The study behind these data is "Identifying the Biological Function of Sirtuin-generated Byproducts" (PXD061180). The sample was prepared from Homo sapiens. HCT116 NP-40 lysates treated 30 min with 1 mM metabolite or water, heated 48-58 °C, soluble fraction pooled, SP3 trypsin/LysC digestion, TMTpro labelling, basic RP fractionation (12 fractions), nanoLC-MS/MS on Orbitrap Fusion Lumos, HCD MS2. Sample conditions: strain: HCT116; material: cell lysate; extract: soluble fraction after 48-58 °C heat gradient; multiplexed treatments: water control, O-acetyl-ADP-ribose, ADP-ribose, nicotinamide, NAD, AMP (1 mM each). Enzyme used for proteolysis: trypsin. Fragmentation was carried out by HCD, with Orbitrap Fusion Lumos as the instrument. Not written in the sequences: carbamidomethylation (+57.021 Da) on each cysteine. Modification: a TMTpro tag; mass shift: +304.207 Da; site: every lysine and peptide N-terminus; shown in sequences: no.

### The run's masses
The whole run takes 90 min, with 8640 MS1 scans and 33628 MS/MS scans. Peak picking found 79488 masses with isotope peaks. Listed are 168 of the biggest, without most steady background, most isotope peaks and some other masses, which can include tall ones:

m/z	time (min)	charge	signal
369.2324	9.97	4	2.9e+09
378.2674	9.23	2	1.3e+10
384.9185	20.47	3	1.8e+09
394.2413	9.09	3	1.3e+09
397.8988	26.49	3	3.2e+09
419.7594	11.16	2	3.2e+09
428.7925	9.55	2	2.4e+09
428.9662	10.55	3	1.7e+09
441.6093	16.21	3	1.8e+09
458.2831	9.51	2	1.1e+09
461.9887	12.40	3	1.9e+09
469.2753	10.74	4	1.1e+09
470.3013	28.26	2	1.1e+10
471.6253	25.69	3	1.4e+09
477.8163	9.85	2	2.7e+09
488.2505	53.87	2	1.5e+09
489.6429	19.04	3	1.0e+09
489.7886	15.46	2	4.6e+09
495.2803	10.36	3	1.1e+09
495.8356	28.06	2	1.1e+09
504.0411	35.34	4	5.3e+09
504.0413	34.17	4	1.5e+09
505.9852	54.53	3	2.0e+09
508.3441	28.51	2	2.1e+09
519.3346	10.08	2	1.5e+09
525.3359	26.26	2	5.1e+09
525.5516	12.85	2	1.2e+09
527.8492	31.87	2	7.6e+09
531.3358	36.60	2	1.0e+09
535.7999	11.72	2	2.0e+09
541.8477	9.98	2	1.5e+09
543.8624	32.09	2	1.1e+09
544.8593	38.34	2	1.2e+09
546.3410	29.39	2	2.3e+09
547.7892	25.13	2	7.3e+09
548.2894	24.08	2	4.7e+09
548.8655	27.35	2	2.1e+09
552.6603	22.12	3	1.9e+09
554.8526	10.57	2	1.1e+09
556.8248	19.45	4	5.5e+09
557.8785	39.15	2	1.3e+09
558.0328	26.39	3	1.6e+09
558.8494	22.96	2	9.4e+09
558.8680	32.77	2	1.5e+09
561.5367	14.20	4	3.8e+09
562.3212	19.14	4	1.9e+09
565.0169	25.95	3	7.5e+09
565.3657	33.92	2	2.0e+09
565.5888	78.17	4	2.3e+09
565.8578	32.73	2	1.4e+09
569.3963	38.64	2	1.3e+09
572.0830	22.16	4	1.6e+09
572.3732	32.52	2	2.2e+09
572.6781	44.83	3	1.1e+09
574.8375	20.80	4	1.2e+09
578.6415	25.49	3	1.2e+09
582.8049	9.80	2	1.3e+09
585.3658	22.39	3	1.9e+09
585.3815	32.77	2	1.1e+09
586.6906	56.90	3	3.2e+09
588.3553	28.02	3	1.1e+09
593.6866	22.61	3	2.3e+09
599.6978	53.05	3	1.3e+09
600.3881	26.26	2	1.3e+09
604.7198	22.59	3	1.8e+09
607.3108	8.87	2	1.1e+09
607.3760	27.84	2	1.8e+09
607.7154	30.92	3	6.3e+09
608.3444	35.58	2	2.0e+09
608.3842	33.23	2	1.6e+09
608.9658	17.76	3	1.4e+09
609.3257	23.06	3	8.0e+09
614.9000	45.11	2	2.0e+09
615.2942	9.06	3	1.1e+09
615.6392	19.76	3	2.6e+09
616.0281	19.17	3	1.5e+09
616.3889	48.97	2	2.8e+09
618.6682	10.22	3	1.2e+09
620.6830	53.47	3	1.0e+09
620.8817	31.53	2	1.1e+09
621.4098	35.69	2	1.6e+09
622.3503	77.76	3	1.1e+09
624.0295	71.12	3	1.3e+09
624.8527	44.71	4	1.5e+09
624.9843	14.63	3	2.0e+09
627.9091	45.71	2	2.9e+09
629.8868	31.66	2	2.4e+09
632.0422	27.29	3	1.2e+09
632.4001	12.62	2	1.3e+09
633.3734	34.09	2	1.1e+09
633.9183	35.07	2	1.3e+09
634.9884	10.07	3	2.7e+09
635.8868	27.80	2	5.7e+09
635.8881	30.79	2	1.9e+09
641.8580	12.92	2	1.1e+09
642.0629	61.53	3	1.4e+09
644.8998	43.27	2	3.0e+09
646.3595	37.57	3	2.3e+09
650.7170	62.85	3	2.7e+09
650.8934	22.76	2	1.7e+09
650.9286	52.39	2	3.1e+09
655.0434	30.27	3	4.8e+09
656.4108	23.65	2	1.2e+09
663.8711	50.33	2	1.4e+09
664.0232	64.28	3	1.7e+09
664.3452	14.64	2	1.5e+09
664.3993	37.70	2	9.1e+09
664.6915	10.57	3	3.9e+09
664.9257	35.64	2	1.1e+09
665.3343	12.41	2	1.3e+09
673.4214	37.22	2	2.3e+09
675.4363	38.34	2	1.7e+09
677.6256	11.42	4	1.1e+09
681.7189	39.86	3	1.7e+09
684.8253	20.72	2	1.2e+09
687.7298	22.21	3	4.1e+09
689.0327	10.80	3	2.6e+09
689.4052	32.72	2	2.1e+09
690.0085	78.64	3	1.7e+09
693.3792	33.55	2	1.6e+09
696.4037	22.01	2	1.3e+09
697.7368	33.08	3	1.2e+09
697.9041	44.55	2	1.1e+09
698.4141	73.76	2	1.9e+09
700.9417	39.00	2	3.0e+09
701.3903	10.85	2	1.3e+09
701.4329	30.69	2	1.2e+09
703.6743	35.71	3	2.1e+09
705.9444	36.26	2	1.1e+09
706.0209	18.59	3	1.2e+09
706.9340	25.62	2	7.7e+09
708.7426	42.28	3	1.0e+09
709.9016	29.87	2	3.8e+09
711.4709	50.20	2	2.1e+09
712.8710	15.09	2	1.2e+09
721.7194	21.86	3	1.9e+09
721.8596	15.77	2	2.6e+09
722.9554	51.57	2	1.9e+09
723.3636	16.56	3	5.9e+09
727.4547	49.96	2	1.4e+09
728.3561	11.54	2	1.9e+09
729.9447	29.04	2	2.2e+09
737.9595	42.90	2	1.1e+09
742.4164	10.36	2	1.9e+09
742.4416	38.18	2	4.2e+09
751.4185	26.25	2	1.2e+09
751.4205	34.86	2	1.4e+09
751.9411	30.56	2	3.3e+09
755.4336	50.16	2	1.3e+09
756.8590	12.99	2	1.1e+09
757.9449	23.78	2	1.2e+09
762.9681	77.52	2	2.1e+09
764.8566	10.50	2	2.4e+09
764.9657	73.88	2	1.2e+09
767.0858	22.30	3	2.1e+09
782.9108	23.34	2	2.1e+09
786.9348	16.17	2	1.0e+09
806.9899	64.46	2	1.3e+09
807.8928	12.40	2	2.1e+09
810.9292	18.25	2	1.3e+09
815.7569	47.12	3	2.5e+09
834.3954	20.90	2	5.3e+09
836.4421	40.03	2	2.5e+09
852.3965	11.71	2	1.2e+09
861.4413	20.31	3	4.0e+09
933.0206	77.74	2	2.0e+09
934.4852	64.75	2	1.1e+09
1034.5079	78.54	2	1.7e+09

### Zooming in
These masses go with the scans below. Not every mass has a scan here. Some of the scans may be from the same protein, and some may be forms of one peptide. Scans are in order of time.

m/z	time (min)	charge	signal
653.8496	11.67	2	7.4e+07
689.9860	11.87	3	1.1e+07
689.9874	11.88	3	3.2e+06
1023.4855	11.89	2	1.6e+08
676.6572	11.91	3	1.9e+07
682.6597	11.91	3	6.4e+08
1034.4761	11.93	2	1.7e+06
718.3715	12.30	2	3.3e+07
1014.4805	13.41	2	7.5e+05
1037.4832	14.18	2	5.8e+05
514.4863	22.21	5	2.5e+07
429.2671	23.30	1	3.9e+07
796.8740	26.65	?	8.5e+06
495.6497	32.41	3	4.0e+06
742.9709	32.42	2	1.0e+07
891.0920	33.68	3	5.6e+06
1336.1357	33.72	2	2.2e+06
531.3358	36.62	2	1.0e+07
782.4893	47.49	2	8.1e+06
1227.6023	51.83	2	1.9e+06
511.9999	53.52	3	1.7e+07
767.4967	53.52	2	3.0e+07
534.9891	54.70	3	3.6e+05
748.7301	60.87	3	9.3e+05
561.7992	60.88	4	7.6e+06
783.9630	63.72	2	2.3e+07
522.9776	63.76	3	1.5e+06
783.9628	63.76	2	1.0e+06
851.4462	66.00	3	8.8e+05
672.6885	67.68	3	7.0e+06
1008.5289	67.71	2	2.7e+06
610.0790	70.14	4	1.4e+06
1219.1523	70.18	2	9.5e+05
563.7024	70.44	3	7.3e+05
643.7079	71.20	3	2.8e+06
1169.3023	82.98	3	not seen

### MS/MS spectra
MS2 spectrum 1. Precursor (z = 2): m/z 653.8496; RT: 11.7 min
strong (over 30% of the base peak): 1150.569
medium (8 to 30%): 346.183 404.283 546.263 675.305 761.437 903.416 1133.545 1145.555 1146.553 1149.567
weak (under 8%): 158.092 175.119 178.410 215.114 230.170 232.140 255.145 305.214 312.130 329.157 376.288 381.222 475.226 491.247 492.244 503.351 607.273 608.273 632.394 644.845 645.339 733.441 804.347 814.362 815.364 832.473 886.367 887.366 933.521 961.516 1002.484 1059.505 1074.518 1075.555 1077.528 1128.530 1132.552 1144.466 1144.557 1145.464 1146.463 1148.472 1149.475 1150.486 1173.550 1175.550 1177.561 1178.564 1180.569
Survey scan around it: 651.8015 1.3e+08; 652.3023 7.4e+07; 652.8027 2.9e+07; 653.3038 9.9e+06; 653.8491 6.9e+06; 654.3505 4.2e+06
Candidate sequences:
1. VVEEAENGR [0.99]
Protein: Prothymosin alpha (PTMA, P06454)
Identified fragments: 175.119: y1 +R; 232.140: y2 +G; 346.183: y3 +N; 475.226: y4 +E; 546.263: y5 +A; 675.305: y6 +E; 804.347: y7 +E; 903.416: y8 +V; 404.283: b1 +V; 503.351: b2 +V; 632.394: b3 +E; 761.437: b4 +E; 832.473: b5 +A; 961.516: b6 +E; 1075.555: b7 +N; 158.092: y1-17; 215.114: y2-17; 329.157: y3-17; 376.288: a1; 733.441: a4; 933.521: a6; 644.845: precursor-18^2; 645.339: precursor-17^2; 305.214: tag ion

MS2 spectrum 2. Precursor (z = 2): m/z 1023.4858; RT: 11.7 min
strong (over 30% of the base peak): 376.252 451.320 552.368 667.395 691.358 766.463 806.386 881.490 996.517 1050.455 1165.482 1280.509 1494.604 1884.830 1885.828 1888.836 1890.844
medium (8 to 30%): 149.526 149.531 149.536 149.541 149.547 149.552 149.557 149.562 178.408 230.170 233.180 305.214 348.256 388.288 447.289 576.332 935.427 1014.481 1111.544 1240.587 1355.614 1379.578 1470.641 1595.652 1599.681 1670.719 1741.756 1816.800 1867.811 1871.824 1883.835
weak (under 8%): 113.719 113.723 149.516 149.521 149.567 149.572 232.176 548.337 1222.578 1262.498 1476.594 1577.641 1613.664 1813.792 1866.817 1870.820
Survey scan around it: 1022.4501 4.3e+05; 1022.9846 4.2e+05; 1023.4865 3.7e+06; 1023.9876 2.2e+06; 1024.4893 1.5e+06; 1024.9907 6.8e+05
Candidate sequences:
1. AAEDDEDDDVDTK [0.99]
Protein: Prothymosin alpha (PTMA, P06454)
Identified fragments: 451.320: y1 +K; 552.368: y2 +T; 667.395: y3 +D; 766.463: y4 +V; 881.490: y5 +D; 996.517: y6 +D; 1111.544: y7 +D; 1240.587: y8 +E; 1355.614: y9 +D; 1470.641: y10 +D; 1599.681: y11 +E; 1670.719: y12 +A; 376.252: b1 +A; 447.289: b2 +A; 576.332: b3 +E; 691.358: b4 +D; 806.386: b5 +D; 935.427: b6 +E; 1050.455: b7 +D; 1165.482: b8 +D; 1280.509: b9 +D; 1379.578: b10 +V; 1494.604: b11 +D; 1595.652: b12 +T; 1222.578: y8-18; 1262.498: b9-18; 1476.594: b11-18; 1577.641: b12-18; 348.256: a1; 548.337: a3; 1014.481: precursor-18^2; 305.214: tag ion

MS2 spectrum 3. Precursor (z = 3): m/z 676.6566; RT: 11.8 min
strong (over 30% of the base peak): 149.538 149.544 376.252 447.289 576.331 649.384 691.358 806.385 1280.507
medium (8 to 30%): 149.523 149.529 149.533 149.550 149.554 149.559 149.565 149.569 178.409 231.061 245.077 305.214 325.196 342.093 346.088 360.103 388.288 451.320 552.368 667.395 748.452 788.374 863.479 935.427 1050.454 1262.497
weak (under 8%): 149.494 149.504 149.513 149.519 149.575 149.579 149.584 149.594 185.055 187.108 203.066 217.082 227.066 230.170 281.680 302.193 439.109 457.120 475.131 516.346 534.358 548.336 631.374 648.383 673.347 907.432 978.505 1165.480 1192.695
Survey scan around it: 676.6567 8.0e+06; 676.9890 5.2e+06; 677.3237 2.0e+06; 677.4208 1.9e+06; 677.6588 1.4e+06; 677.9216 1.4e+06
Candidate sequences: unassigned

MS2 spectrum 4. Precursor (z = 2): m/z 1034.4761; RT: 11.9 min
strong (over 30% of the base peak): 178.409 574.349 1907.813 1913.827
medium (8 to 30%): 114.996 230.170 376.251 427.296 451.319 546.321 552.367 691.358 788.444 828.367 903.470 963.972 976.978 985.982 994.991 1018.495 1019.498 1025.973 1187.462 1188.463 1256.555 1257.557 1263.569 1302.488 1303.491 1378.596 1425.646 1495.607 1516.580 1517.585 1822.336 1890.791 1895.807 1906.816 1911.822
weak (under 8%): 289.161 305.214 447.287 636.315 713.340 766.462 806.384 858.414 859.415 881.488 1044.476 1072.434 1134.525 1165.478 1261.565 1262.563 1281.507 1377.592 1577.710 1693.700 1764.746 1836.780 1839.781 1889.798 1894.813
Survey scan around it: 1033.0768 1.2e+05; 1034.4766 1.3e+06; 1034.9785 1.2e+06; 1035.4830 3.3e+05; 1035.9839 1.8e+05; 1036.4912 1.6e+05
Compared with scan 2, this peptide measures about 21.98 Da heavier. The peaks in common include that scan's b1, b2, b4, b5, b8, y1 and y2. Moved by the same mass: scan 2's b11 to 1516.580, y4 to 788.444, y5 to 903.470, y6 to 1018.495, y8 to 1262.563.
Candidate sequences:
1. AAEDDEDDDVDTK, carrying a sodium ion in place of a proton (+21.982 Da) at an undetermined site [0.90]
Protein: Prothymosin alpha (PTMA, P06454)
Identified fragments: 451.319: y1 +K; 552.367: y2 +T; 788.444: y4 +VD(na); 903.470: y5 +D; 1018.495: y6 +D; 1262.563: y8 +ED; 1377.592: y9 +D; 376.251: b1 +A; 447.287: b2 +A; 691.358: b4 +ED; 806.384: b5 +D; 1165.478: b8 +EDD; 1516.580: b11 +DVD(na); 305.214: tag ion; 1019.498: y6+i

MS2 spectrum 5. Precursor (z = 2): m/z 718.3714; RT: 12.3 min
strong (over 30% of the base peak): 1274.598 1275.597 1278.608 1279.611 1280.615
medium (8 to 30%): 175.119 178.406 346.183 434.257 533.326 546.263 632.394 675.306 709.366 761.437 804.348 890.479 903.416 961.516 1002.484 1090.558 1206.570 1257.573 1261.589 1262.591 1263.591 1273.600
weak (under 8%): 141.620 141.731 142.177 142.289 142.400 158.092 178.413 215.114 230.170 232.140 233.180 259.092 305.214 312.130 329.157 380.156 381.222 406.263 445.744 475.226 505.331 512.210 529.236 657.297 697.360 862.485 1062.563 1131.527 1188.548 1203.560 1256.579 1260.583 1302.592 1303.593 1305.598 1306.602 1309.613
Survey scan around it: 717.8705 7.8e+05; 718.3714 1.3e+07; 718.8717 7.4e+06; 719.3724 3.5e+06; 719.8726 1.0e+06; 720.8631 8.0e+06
Compared with scan 1, this peptide measures about 129.04 Da heavier. Shared peaks include that scan's y1, y2, y3, y4, y5, y6, y7 and y8. Moved by the same mass: that scan's b1 to 533.326 (b2 here), b2 to 632.394 (b3 here), b3 to 761.437 (b4 here), b4 to 890.479 (b5 here), b5 to 961.516 (b6 here).
Candidate sequences:
1. EVVEEAENGR [0.99]
Protein: Prothymosin alpha (PTMA, P06454)
Identified fragments: 175.119: y1 +R; 232.140: y2 +G; 346.183: y3 +N; 475.226: y4 +E; 546.263: y5 +A; 675.306: y6 +E; 804.348: y7 +E; 903.416: y8 +V; 1002.484: y9 +V; 434.257: b1 +E; 533.326: b2 +V; 632.394: b3 +V; 761.437: b4 +E; 890.479: b5 +E; 961.516: b6 +A; 1090.558: b7 +E; 158.092: y1-17; 215.114: y2-17; 329.157: y3-17; 529.236: y5-17; 657.297: y6-18; 406.263: a1; 505.331: a2; 862.485: a5; 1062.563: a7; 709.366: precursor-18^2; 305.214: tag ion

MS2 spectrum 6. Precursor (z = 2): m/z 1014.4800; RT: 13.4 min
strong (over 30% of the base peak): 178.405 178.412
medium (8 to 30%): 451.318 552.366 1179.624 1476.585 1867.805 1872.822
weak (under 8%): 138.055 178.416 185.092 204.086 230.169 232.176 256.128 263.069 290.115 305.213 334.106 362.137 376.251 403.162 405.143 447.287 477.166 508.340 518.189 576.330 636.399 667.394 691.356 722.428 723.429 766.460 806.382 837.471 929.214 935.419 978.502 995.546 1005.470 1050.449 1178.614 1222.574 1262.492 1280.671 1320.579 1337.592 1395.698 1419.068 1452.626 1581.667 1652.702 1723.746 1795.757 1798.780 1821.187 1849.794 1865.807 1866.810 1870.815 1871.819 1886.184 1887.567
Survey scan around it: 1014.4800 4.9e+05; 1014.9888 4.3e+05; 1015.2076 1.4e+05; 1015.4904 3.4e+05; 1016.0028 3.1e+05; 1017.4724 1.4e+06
Candidate sequences:
1. AAEDDEDD(-h2o)DVDTK [0.45]
2. AAEDDEDDD(-h2o)VDTK [0.45]
The fragments leave the site open.
Protein: Prothymosin alpha (PTMA, P06454)
Identified fragments (first sequence): 451.318: y1 +K; 552.366: y2 +T; 667.394: y3 +D; 766.460: y4 +V; 978.502: y6 +D(-h2o)D; 1222.574: y8 +ED; 1337.592: y9 +D; 1452.626: y10 +D; 1581.667: y11 +E; 1652.702: y12 +A; 376.251: b1 +A; 447.287: b2 +A; 576.330: b3 +E; 691.356: b4 +D; 806.382: b5 +D; 935.419: b6 +E; 1050.449: b7 +D; 1262.492: b9 +D(-h2o)D; 1476.585: b11 +VD; 1320.579: y9-17; 1005.470: precursor-18^2; 305.213: tag ion

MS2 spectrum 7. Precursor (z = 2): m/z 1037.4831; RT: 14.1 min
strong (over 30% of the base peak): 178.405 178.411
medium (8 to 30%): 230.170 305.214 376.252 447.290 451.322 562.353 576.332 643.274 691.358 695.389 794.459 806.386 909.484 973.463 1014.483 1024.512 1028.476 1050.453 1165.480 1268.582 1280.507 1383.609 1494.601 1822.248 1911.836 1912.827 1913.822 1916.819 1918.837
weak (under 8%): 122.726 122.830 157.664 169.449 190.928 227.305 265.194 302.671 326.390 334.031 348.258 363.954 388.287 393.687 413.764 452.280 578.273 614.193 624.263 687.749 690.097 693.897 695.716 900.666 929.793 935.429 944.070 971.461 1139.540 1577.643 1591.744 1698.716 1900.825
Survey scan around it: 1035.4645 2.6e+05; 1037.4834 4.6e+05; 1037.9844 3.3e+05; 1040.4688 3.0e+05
Against scan 2, this peptide measures about 27.99 Da heavier. Recurring here: that scan's b4, b5, b6, b7, b8, b9, b11 and y1. Shifted by that mass: scan 2's y3 to 695.389, y4 to 794.459, y5 to 909.484, y6 to 1024.512, y7 to 1139.540.
Candidate sequences:
1. AAEDDEDDDVDT(fo)K [0.90]
Protein: Prothymosin alpha (PTMA, P06454)
Identified fragments: 451.322: y1 +K; 695.389: y3 +DT(fo); 794.459: y4 +V; 909.484: y5 +D; 1024.512: y6 +D; 1139.540: y7 +D; 1268.582: y8 +E; 1383.609: y9 +D; 1698.716: y12 +AED; 376.252: b1 +A; 447.290: b2 +A; 576.332: b3 +E; 691.358: b4 +D; 806.386: b5 +D; 935.429: b6 +E; 1050.453: b7 +D; 1165.480: b8 +D; 1280.507: b9 +D; 1494.601: b11 +VD; 562.353: y2-18; 348.258: a1; 1028.476: precursor-18^2; 305.214: tag ion

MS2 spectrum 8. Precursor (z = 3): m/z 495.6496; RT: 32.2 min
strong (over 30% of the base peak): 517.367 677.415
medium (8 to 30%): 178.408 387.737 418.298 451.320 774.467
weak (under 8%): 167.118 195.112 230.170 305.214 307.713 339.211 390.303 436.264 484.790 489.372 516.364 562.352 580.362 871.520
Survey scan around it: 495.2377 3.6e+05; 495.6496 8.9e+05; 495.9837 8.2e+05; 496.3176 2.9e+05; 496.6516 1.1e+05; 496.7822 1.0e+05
Candidate sequences:
1. IVPPPPEK [0.99]
Protein: Sorting nexin-1 (SNX1, Q13596)
Identified fragments: 451.320: y1 +K; 580.362: y2 +E; 677.415: y3 +P; 339.211: y3^2; 774.467: y4 +P; 387.737: y4^2; 871.520: y5 +P; 436.264: y5^2; 484.790: y6^2 +P; 418.298: b1 +I; 517.367: b2 +V; 562.352: y2-18; 390.303: a1; 489.372: a2; 167.118: int. PP-28; 195.112: int. PP; 305.214: tag ion

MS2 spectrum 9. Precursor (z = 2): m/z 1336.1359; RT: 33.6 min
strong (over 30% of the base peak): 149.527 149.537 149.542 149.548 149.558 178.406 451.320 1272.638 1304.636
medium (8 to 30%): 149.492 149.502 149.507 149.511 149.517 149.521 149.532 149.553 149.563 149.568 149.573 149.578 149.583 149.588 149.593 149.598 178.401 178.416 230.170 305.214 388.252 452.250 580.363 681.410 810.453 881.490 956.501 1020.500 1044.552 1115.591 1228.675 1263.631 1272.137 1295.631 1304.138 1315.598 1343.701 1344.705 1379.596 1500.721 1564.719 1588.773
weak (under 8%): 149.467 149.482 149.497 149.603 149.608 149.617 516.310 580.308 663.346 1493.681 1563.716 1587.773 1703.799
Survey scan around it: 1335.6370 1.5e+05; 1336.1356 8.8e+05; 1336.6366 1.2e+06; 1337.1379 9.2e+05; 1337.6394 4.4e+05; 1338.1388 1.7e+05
Candidate sequences:
1. M(ox)QM(ox)LEDEDDLAYAETEK [0.99]
Protein: Cytoplasmic dynein 1 heavy chain 1 (DYNC1H1, Q14204)
Identified fragments: 451.320: y1 +K; 580.363: y2 +E; 681.410: y3 +T; 810.453: y4 +E; 881.490: y5 +A; 1044.552: y6 +Y; 1115.591: y7 +A; 1228.675: y8 +L; 1343.701: y9 +D; 1587.773: y11 +ED; 452.250: b1 +M(ox); 580.308: b2 +Q; 663.346: y9-18^2; 516.310: b2-64; 1020.500: b6-64; 1379.596: b9-64; 1563.716: b11-64; 1304.138: precursor-64^2; 305.214: tag ion; 1344.705: y9+i; 1564.719: b11-64+i; 1588.773: y11+i

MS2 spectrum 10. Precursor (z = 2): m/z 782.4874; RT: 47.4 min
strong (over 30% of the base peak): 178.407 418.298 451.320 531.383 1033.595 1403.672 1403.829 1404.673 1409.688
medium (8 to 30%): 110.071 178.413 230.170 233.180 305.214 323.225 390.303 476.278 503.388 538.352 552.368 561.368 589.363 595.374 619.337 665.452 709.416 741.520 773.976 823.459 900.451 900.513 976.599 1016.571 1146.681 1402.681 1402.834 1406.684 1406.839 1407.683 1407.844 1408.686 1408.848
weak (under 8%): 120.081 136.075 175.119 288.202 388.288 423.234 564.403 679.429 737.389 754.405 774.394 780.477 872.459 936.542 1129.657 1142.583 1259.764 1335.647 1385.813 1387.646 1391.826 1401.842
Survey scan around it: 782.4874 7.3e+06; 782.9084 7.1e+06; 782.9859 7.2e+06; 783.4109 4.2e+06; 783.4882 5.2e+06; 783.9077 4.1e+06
Candidate sequences:
1. LLPINNGSK [0.99]
Protein: Sorting nexin-1 (SNX1, Q13596)
Identified fragments: 451.320: y1 +K; 538.352: y2 +S; 595.374: y3 +G; 709.416: y4 +N; 823.459: y5 +N; 936.542: y6 +I; 1033.595: y7 +P; 1146.681: y8 +L; 418.298: b1 +L; 531.383: b2 +L; 741.520: b4 +PI; 1016.571: y7-17; 1129.657: y8-17; 390.303: a1; 503.388: a2; 773.976: precursor-17^2; 305.214: tag ion

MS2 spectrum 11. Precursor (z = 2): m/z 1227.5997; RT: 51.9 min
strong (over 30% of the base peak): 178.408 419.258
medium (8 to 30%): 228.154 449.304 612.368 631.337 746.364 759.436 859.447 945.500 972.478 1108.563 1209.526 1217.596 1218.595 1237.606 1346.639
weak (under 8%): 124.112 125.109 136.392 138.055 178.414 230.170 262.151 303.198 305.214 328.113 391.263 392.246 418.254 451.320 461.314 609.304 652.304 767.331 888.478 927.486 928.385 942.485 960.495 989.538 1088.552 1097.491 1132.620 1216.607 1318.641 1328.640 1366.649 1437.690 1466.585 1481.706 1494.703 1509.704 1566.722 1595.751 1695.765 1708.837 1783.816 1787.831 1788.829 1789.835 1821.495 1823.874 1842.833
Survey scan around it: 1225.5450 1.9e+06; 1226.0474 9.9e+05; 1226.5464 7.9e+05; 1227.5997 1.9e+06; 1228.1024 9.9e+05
Candidate sequences:
1. NPDDITQEECGEFYK isolated at M+1 [0.99]
Protein: Putative heat shock protein HSP 90-beta 4 (HSP90AB4P, Q58FF6)
Identified fragments: 451.320: y1 +K; 419.258: b1 +N; 631.337: b3 +PD; 746.364: b4 +D; 859.447: b5 +I; 960.495: b6 +T; 1088.552: b7 +Q; 1217.596: b8 +E; 1346.639: b9 +E; 942.485: b6-18; 391.263: a1; 1318.641: a9; 328.113: int. PDD; 305.214: tag ion; 1218.595: b8+i

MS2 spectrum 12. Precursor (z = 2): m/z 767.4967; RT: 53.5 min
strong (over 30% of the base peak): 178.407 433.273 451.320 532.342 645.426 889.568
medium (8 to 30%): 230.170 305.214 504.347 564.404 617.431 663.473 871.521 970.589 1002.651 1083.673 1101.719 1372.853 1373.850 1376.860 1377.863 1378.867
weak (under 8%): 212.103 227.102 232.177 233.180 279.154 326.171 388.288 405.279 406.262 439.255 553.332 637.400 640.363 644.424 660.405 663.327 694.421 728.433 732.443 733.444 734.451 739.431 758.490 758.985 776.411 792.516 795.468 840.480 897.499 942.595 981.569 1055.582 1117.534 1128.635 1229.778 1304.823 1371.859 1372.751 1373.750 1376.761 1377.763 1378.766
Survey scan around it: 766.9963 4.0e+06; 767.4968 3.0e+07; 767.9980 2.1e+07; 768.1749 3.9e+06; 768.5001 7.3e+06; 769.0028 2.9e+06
Candidate sequences:
1. QVIPEVIK [0.99]
Protein: Eukaryotic translation initiation factor 3 subunit L (EIF3L, Q9Y262)
Identified fragments: 451.320: y1 +K; 564.404: y2 +I; 663.473: y3 +V; 792.516: y4 +E; 889.568: y5 +P; 1002.651: y6 +I; 1101.719: y7 +V; 433.273: b1 +Q; 532.342: b2 +V; 645.426: b3 +I; 871.521: b5 +PE; 970.589: b6 +V; 1083.673: b7 +I; 405.279: a1; 504.347: a2; 617.431: a3; 942.595: a6; 758.490: precursor-18^2; 758.985: precursor-17^2; 227.102: int. PE; 326.171: int. PEV; 439.255: int. VIPE; 305.214: tag ion

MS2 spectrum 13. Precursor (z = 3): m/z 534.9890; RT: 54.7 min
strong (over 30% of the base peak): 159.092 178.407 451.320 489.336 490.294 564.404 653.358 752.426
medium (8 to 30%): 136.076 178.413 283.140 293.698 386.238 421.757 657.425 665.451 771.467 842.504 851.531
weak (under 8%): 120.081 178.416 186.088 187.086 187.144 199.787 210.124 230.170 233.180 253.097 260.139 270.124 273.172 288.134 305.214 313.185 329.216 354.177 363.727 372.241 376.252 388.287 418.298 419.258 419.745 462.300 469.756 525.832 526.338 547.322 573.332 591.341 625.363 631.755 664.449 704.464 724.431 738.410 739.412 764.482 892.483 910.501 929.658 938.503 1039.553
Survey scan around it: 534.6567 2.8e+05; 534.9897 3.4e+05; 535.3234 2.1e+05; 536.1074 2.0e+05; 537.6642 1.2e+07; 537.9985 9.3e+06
Candidate sequences:
1. NAYVWTLK [0.99]
Protein: Actin-related protein 2/3 complex subunit 1B (ARPC1B, O15143)
Identified fragments: 451.320: y1 +K; 564.404: y2 +L; 665.451: y3 +T; 851.531: y4 +W; 419.258: b1 +N; 490.294: b2 +A; 653.358: b3 +Y; 752.426: b4 +V; 938.503: b5 +W; 1039.553: b6 +T; 462.300: a2; 625.363: a3; 724.431: a4; 260.139: int. WT-28; 270.124: int. WT-18; 288.134: int. WT; 136.076: immonium Y; 159.092: immonium W; 305.214: tag ion

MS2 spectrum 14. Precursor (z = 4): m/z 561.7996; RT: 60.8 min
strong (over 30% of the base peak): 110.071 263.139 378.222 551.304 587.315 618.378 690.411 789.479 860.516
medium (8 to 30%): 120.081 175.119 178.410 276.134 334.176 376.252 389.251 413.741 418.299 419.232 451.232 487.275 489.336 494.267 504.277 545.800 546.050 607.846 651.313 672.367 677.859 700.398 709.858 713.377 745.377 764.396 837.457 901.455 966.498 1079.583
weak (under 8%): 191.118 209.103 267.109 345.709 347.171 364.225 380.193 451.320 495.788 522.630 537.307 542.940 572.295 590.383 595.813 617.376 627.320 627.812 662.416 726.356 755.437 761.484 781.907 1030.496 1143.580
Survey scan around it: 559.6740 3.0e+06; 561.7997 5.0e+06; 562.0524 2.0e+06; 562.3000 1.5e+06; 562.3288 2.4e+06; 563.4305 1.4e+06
Candidate sequences:
1. ALEHAFQLEHIM(ox)DLTR [0.99]
Protein: Cytoplasmic dynein 1 heavy chain 1 (DYNC1H1, Q14204)
Identified fragments: 175.119: y1 +R; 389.251: y3 +LT; 504.277: y4 +D; 651.313: y5 +M(ox); 764.396: y6 +I; 901.455: y7 +H; 451.232: y7^2; 1030.496: y8 +E; 1143.580: y9 +L; 572.295: y9^2; 709.858: y11^2 +FQ; 745.377: y12^2 +A; 542.940: y13^3 +H; 376.252: b1 +A; 489.336: b2 +L; 618.378: b3 +E; 755.437: b4 +H; 378.222: b4^2; 413.741: b5^2 +A; 487.275: b6^2 +F; 551.304: b7^2 +Q; 607.846: b8^2 +L; 672.367: b9^2 +E; 494.267: b10^3 +H; 587.315: y5-64; 700.398: y6-64; 837.457: y7-64; 419.232: y7-64^2; 966.498: y8-64; 1079.583: y9-64; 627.320: y10-18^2; 627.812: y10-17^2; 677.859: y11-64^2; 713.377: y12-64^2; 590.383: a3; 545.800: precursor-64^4; 209.103: int. HA; 267.109: int. EH; 276.134: int. FQ; 347.171: int. AFQ; 380.193: int. LEH; 110.071: immonium H; 120.081: immonium F; 546.050: precursor-64^4+i

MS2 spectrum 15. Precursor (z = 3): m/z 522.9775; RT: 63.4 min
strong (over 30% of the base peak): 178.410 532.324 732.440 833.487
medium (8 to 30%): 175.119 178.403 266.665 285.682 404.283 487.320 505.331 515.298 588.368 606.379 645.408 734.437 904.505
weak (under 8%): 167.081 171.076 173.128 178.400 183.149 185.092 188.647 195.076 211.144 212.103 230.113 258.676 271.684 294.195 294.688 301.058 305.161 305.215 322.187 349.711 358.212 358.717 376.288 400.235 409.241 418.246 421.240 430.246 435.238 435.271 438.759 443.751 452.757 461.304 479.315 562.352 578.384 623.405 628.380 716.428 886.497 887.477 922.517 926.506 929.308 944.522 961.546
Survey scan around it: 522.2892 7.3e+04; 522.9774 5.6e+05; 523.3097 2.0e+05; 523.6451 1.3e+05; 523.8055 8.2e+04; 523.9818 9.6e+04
Candidate sequences:
1. VTTQTSLPLFR [0.99]
Protein: Sorting nexin-1 (SNX1, Q13596)
Identified fragments: 175.119: y1 +R; 322.187: y2 +F; 435.271: y3 +L; 532.324: y4 +P; 266.665: y4^2; 645.408: y5 +L; 732.440: y6 +S; 833.487: y7 +T; 961.546: y8 +Q; 404.283: b1 +V; 505.331: b2 +T; 606.379: b3 +T; 734.437: b4 +Q; 922.517: b6 +TS; 305.161: y2-17; 418.246: y3-17; 515.298: y4-17; 628.380: y5-17; 358.212: y6-17^2; 944.522: y8-17; 487.320: b2-18; 588.368: b3-18; 716.428: b4-18; 904.505: b6-18; 376.288: a1; 578.384: a3; 183.149: int. LP-28; 211.144: int. LP; 212.103: int. TQ-18; 230.113: int. TQ; 305.215: tag ion

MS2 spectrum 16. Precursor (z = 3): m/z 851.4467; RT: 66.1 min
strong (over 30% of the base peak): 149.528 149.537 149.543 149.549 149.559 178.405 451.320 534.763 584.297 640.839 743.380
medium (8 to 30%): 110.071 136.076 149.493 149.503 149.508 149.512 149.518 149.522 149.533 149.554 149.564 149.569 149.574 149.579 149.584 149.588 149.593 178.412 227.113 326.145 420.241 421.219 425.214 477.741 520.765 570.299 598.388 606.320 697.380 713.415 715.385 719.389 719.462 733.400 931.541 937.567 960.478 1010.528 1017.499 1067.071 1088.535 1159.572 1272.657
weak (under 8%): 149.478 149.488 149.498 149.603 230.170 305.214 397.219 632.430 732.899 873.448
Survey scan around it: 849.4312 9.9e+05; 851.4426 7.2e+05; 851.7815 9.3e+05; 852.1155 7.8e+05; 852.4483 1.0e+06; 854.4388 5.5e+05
Candidate sequences:
1. DWHPNNVLLAAGSCDFK [0.99]
Protein: Actin-related protein 2/3 complex subunit 1B (ARPC1B, O15143) (or a close relative)
Identified fragments: 451.320: y1 +K; 598.388: y2 +F; 713.415: y3 +D; 873.448: y4 +C; 960.478: y5 +S; 1017.499: y6 +G; 1088.535: y7 +A; 1159.572: y8 +A; 1272.657: y9 +L; 420.241: b1 +D; 606.320: b2 +W; 743.380: b3 +H; 477.741: b5^2 +PN; 534.763: b6^2 +N; 584.297: b7^2 +V; 640.839: b8^2 +L; 697.380: b9^2 +L; 732.899: b10^2 +A; 715.385: a3; 326.145: int. PNN; 425.214: int. PNNV; 110.071: immonium H; 305.214: tag ion; 733.400: b10^2+i

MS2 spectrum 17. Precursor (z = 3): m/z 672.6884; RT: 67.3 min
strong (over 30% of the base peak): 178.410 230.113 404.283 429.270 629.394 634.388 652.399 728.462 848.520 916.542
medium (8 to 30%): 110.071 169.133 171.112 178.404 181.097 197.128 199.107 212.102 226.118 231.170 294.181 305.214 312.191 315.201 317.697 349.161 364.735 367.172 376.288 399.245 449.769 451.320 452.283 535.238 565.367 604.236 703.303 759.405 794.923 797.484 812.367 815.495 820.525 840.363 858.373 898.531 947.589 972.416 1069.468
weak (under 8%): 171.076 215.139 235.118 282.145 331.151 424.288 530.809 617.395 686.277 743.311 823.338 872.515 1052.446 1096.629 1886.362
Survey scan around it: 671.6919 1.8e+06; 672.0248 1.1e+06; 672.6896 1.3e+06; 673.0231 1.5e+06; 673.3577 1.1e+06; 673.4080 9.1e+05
Candidate sequences:
1. FLSPVVPNYDNVHPN [0.99]
Protein: Eukaryotic translation initiation factor 3 subunit L (EIF3L, Q9Y262)
Identified fragments: 230.113: y2 +PN; 367.172: y3 +H; 858.373: y7; 972.416: y8 +N; 1069.468: y9 +P; 535.238: y9^2; 452.283: b1 +F; 565.367: b2 +L; 652.399: b3 +S; 848.520: b5 +PV; 947.589: b6 +V; 212.102: y2-18; 349.161: y3-18; 840.363: y7-18; 1052.446: y9-17; 634.388: b3-18; 424.288: a1; 820.525: a5; 604.236: int. PNYDN; 703.303: int. PNYDNV; 110.071: immonium H; 305.214: tag ion

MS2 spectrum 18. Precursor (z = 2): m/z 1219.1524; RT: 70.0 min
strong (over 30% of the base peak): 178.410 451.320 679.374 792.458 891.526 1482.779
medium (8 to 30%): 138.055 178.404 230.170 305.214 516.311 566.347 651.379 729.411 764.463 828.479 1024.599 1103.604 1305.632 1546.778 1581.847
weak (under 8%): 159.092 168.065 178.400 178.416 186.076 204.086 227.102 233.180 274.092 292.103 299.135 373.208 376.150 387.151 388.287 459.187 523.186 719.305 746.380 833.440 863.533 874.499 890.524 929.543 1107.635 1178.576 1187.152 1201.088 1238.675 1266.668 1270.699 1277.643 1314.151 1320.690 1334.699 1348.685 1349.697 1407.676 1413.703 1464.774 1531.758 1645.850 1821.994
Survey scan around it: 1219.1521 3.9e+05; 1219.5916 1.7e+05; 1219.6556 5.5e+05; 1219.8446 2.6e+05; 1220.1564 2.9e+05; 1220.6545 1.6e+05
Candidate sequences:
1. PNYIVPDYM(ox)PVVYDK [0.99]
Protein: Cytoplasmic dynein 1 heavy chain 1 (DYNC1H1, Q14204)
Identified fragments: 451.320: y1 +K; 566.347: y2 +D; 729.411: y3 +Y; 828.479: y4 +V; 1024.599: y6 +PV; 1334.699: y8 +YM(ox); 1546.778: y10 +PD; 1645.850: y11 +V; 516.311: b2 +PN; 679.374: b3 +Y; 792.458: b4 +I; 891.526: b5 +V; 1103.604: b7 +PD; 1266.668: b8 +Y; 1413.703: b9 +M(ox); 1107.635: y7-64; 1270.699: y8-64; 1482.779: y10-64; 1581.847: y11-64; 874.499: b5-17; 1349.697: b9-64; 651.379: a3; 764.463: a4; 863.533: a5; 1238.675: a8; 1187.152: precursor-64^2; 376.150: int. PDY; 523.186: int. PDYM(ox); 719.305: int. PDYM(ox)PV; 305.214: tag ion

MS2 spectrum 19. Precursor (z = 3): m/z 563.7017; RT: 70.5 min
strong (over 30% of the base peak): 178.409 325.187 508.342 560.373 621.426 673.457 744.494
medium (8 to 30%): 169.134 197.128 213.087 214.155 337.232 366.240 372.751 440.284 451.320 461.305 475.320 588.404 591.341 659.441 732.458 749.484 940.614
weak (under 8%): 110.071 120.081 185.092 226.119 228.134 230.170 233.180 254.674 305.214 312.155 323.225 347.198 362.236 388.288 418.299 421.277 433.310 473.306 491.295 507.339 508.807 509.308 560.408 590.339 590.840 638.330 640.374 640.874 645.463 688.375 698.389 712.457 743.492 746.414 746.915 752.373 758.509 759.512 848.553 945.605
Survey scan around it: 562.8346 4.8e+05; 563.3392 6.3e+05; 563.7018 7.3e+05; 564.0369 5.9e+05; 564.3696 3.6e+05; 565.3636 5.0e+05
Candidate sequences:
1. GVVLAPVQLGK [0.99]
Protein: Cytoplasmic dynein 1 heavy chain 1 (DYNC1H1, Q14204)
Identified fragments: 451.320: y1 +K; 508.342: y2 +G; 254.674: y2^2; 621.426: y3 +L; 749.484: y4 +Q; 848.553: y5 +V; 945.605: y6 +P; 473.306: y6^2; 362.236: b1 +G; 461.305: b2 +V; 560.373: b3 +V; 673.457: b4 +L; 744.494: b5 +A; 940.614: b7 +PV; 732.458: y4-17; 433.310: a2; 645.463: a4; 169.134: int. PV-28; 197.128: int. PV; 228.134: int. VQ; 325.187: int. PVQ; 305.214: tag ion

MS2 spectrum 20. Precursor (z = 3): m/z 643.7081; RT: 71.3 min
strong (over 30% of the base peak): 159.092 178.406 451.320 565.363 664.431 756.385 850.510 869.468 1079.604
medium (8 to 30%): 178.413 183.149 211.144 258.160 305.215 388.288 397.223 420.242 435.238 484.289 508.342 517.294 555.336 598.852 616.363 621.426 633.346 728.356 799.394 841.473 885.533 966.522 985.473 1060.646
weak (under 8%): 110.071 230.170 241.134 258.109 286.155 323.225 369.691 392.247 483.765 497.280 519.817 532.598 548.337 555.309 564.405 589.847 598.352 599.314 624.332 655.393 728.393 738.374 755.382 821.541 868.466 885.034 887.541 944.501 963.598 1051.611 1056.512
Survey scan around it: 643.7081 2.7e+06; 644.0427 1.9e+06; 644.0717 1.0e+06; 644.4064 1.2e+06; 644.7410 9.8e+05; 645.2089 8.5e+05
Candidate sequences:
1. SYSNLPIWVNK [0.99]
Protein: Cytoplasmic dynein 1 heavy chain 1 (DYNC1H1, Q14204)
Identified fragments: 451.320: y1 +K; 565.363: y2 +N; 664.431: y3 +V; 850.510: y4 +W; 963.598: y5 +I; 1060.646: y6 +P; 392.247: b1 +S; 555.309: b2 +Y; 756.385: b4 +SN; 869.468: b5 +L; 966.522: b6 +P; 1079.604: b7 +I; 548.337: y2-17; 624.332: b3-18; 738.374: b4-18; 728.393: a4; 841.473: a5; 1051.611: a7; 183.149: int. LP-28; 211.144: int. LP; 258.160: int. WV-28; 286.155: int. WV; 397.223: int. PIW; 159.092: immonium W; 305.215: tag ion

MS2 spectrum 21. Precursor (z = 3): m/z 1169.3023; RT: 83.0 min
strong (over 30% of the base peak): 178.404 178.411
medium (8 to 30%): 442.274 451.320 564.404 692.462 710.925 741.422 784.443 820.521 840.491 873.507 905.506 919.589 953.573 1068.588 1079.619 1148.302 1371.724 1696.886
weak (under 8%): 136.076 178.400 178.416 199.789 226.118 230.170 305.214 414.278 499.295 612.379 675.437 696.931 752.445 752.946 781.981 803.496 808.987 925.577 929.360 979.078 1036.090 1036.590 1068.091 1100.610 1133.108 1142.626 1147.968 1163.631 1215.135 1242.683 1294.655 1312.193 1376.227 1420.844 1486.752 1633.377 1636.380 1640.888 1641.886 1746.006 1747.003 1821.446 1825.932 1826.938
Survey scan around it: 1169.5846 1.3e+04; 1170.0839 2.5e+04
Candidate sequences:
1. KGFEVIYM(ox)SEPIDEYCVQQLK isolated at M+1 [0.90]
Protein: Putative heat shock protein HSP 90-beta 4 (HSP90AB4P, Q58FF6)
Identified fragments: 451.320: y1 +K; 564.404: y2 +L; 692.462: y3 +Q; 820.521: y4 +Q; 919.589: y5 +V; 1079.619: y6 +C; 1242.683: y7 +Y; 1371.724: y8 +E; 1486.752: y9 +D; 1696.886: y11 +PI; 1825.932: y12 +E; 675.437: y3-17; 803.496: y4-17; 136.076: immonium Y; 305.214: tag ion; 1826.938: y12+i

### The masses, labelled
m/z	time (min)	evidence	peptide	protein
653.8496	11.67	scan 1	VVEEAENGR	PTMA
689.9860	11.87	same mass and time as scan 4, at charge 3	AAEDDEDDDVDTK + a sodium ion in place of a proton (+21.982 Da) (site open)	PTMA
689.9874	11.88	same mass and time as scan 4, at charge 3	AAEDDEDDDVDTK plus a sodium ion in place of a proton (+21.982 Da), site not determined	PTMA
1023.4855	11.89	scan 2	AAEDDEDDDVDTK	PTMA
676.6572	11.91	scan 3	unlabelled	-
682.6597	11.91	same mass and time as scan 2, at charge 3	AAEDDEDDDVDTK	PTMA
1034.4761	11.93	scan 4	AAEDDEDDDVDTK with a sodium ion in place of a proton (+21.982 Da) (unlocalised)	PTMA
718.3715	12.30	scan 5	EVVEEAENGR	PTMA
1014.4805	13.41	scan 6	AAEDDEDD(-h2o)DVDTK (site uncertain)	PTMA
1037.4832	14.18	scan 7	AAEDDEDDDVDT(fo)K	PTMA
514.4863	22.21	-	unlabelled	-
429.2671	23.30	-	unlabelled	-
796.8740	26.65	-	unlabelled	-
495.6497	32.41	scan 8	IVPPPPEK	SNX1
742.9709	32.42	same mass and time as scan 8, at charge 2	IVPPPPEK	SNX1
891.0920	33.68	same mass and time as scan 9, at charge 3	M(ox)QM(ox)LEDEDDLAYAETEK	DYNC1H1
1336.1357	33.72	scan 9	M(ox)QM(ox)LEDEDDLAYAETEK	DYNC1H1
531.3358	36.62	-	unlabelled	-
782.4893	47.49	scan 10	LLPINNGSK	SNX1
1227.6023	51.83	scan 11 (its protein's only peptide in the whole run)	NPDDITQEECGEFYK isolated at M+1	HSP90AB4P (rests on one peptide)
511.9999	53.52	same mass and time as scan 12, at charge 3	QVIPEVIK	EIF3L
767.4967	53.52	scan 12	QVIPEVIK	EIF3L
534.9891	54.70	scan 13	NAYVWTLK	ARPC1B
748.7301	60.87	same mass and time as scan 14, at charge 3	ALEHAFQLEHIM(ox)DLTR	DYNC1H1
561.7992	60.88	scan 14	ALEHAFQLEHIM(ox)DLTR	DYNC1H1
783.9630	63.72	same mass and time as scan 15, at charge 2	VTTQTSLPLFR	SNX1
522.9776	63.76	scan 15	VTTQTSLPLFR	SNX1
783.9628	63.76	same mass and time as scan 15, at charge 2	VTTQTSLPLFR	SNX1
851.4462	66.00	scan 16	DWHPNNVLLAAGSCDFK	ARPC1B (or a close relative)
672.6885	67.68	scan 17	FLSPVVPNYDNVHPN	EIF3L
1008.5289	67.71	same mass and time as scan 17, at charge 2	FLSPVVPNYDNVHPN	EIF3L
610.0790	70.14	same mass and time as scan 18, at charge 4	PNYIVPDYM(ox)PVVYDK	DYNC1H1
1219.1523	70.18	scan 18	PNYIVPDYM(ox)PVVYDK	DYNC1H1
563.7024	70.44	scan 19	GVVLAPVQLGK	DYNC1H1
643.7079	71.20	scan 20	SYSNLPIWVNK	DYNC1H1
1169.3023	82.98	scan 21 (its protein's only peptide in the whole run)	KGFEVIYM(ox)SEPIDEYCVQQLK isolated at M+1	HSP90AB4P (rests on one peptide)

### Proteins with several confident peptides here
- Scans 1, 2, 4, 5, 6 and 7: 3 peptides of Prothymosin alpha (PTMA, P06454). These scans cover residues 22-31 and 91-103 of its 111 residues.
- Scans 8, 10 and 15: 3 peptides of Sorting nexin-1 (SNX1, Q13596). These scans cover residues 65-73, 167-177 and 207-214 of its 522 residues.
- Scans 9, 14, 18, 19 and 20: 5 peptides of Cytoplasmic dynein 1 heavy chain 1 (DYNC1H1, Q14204). These scans cover residues 892-902, 2436-2451, 2647-2657, 3118-3132 and 4346-4362 of its 4646 residues.
- Scans 11 and 21: 2 peptides of Putative heat shock protein HSP 90-beta 4 (HSP90AB4P, Q58FF6). These scans cover residues 265-279 and 414-434 of its 505 residues.
- Scans 12 and 17: 2 peptides of Eukaryotic translation initiation factor 3 subunit L (EIF3L, Q9Y262). These scans cover residues 46-53 and 420-434 of its 564 residues.
- Scans 13 and 16: 2 peptides of Actin-related protein 2/3 complex subunit 1B (ARPC1B, O15143). These scans cover residues 75-82 and 149-165 of its 372 residues. 1 of the peptides could also come from a close relative.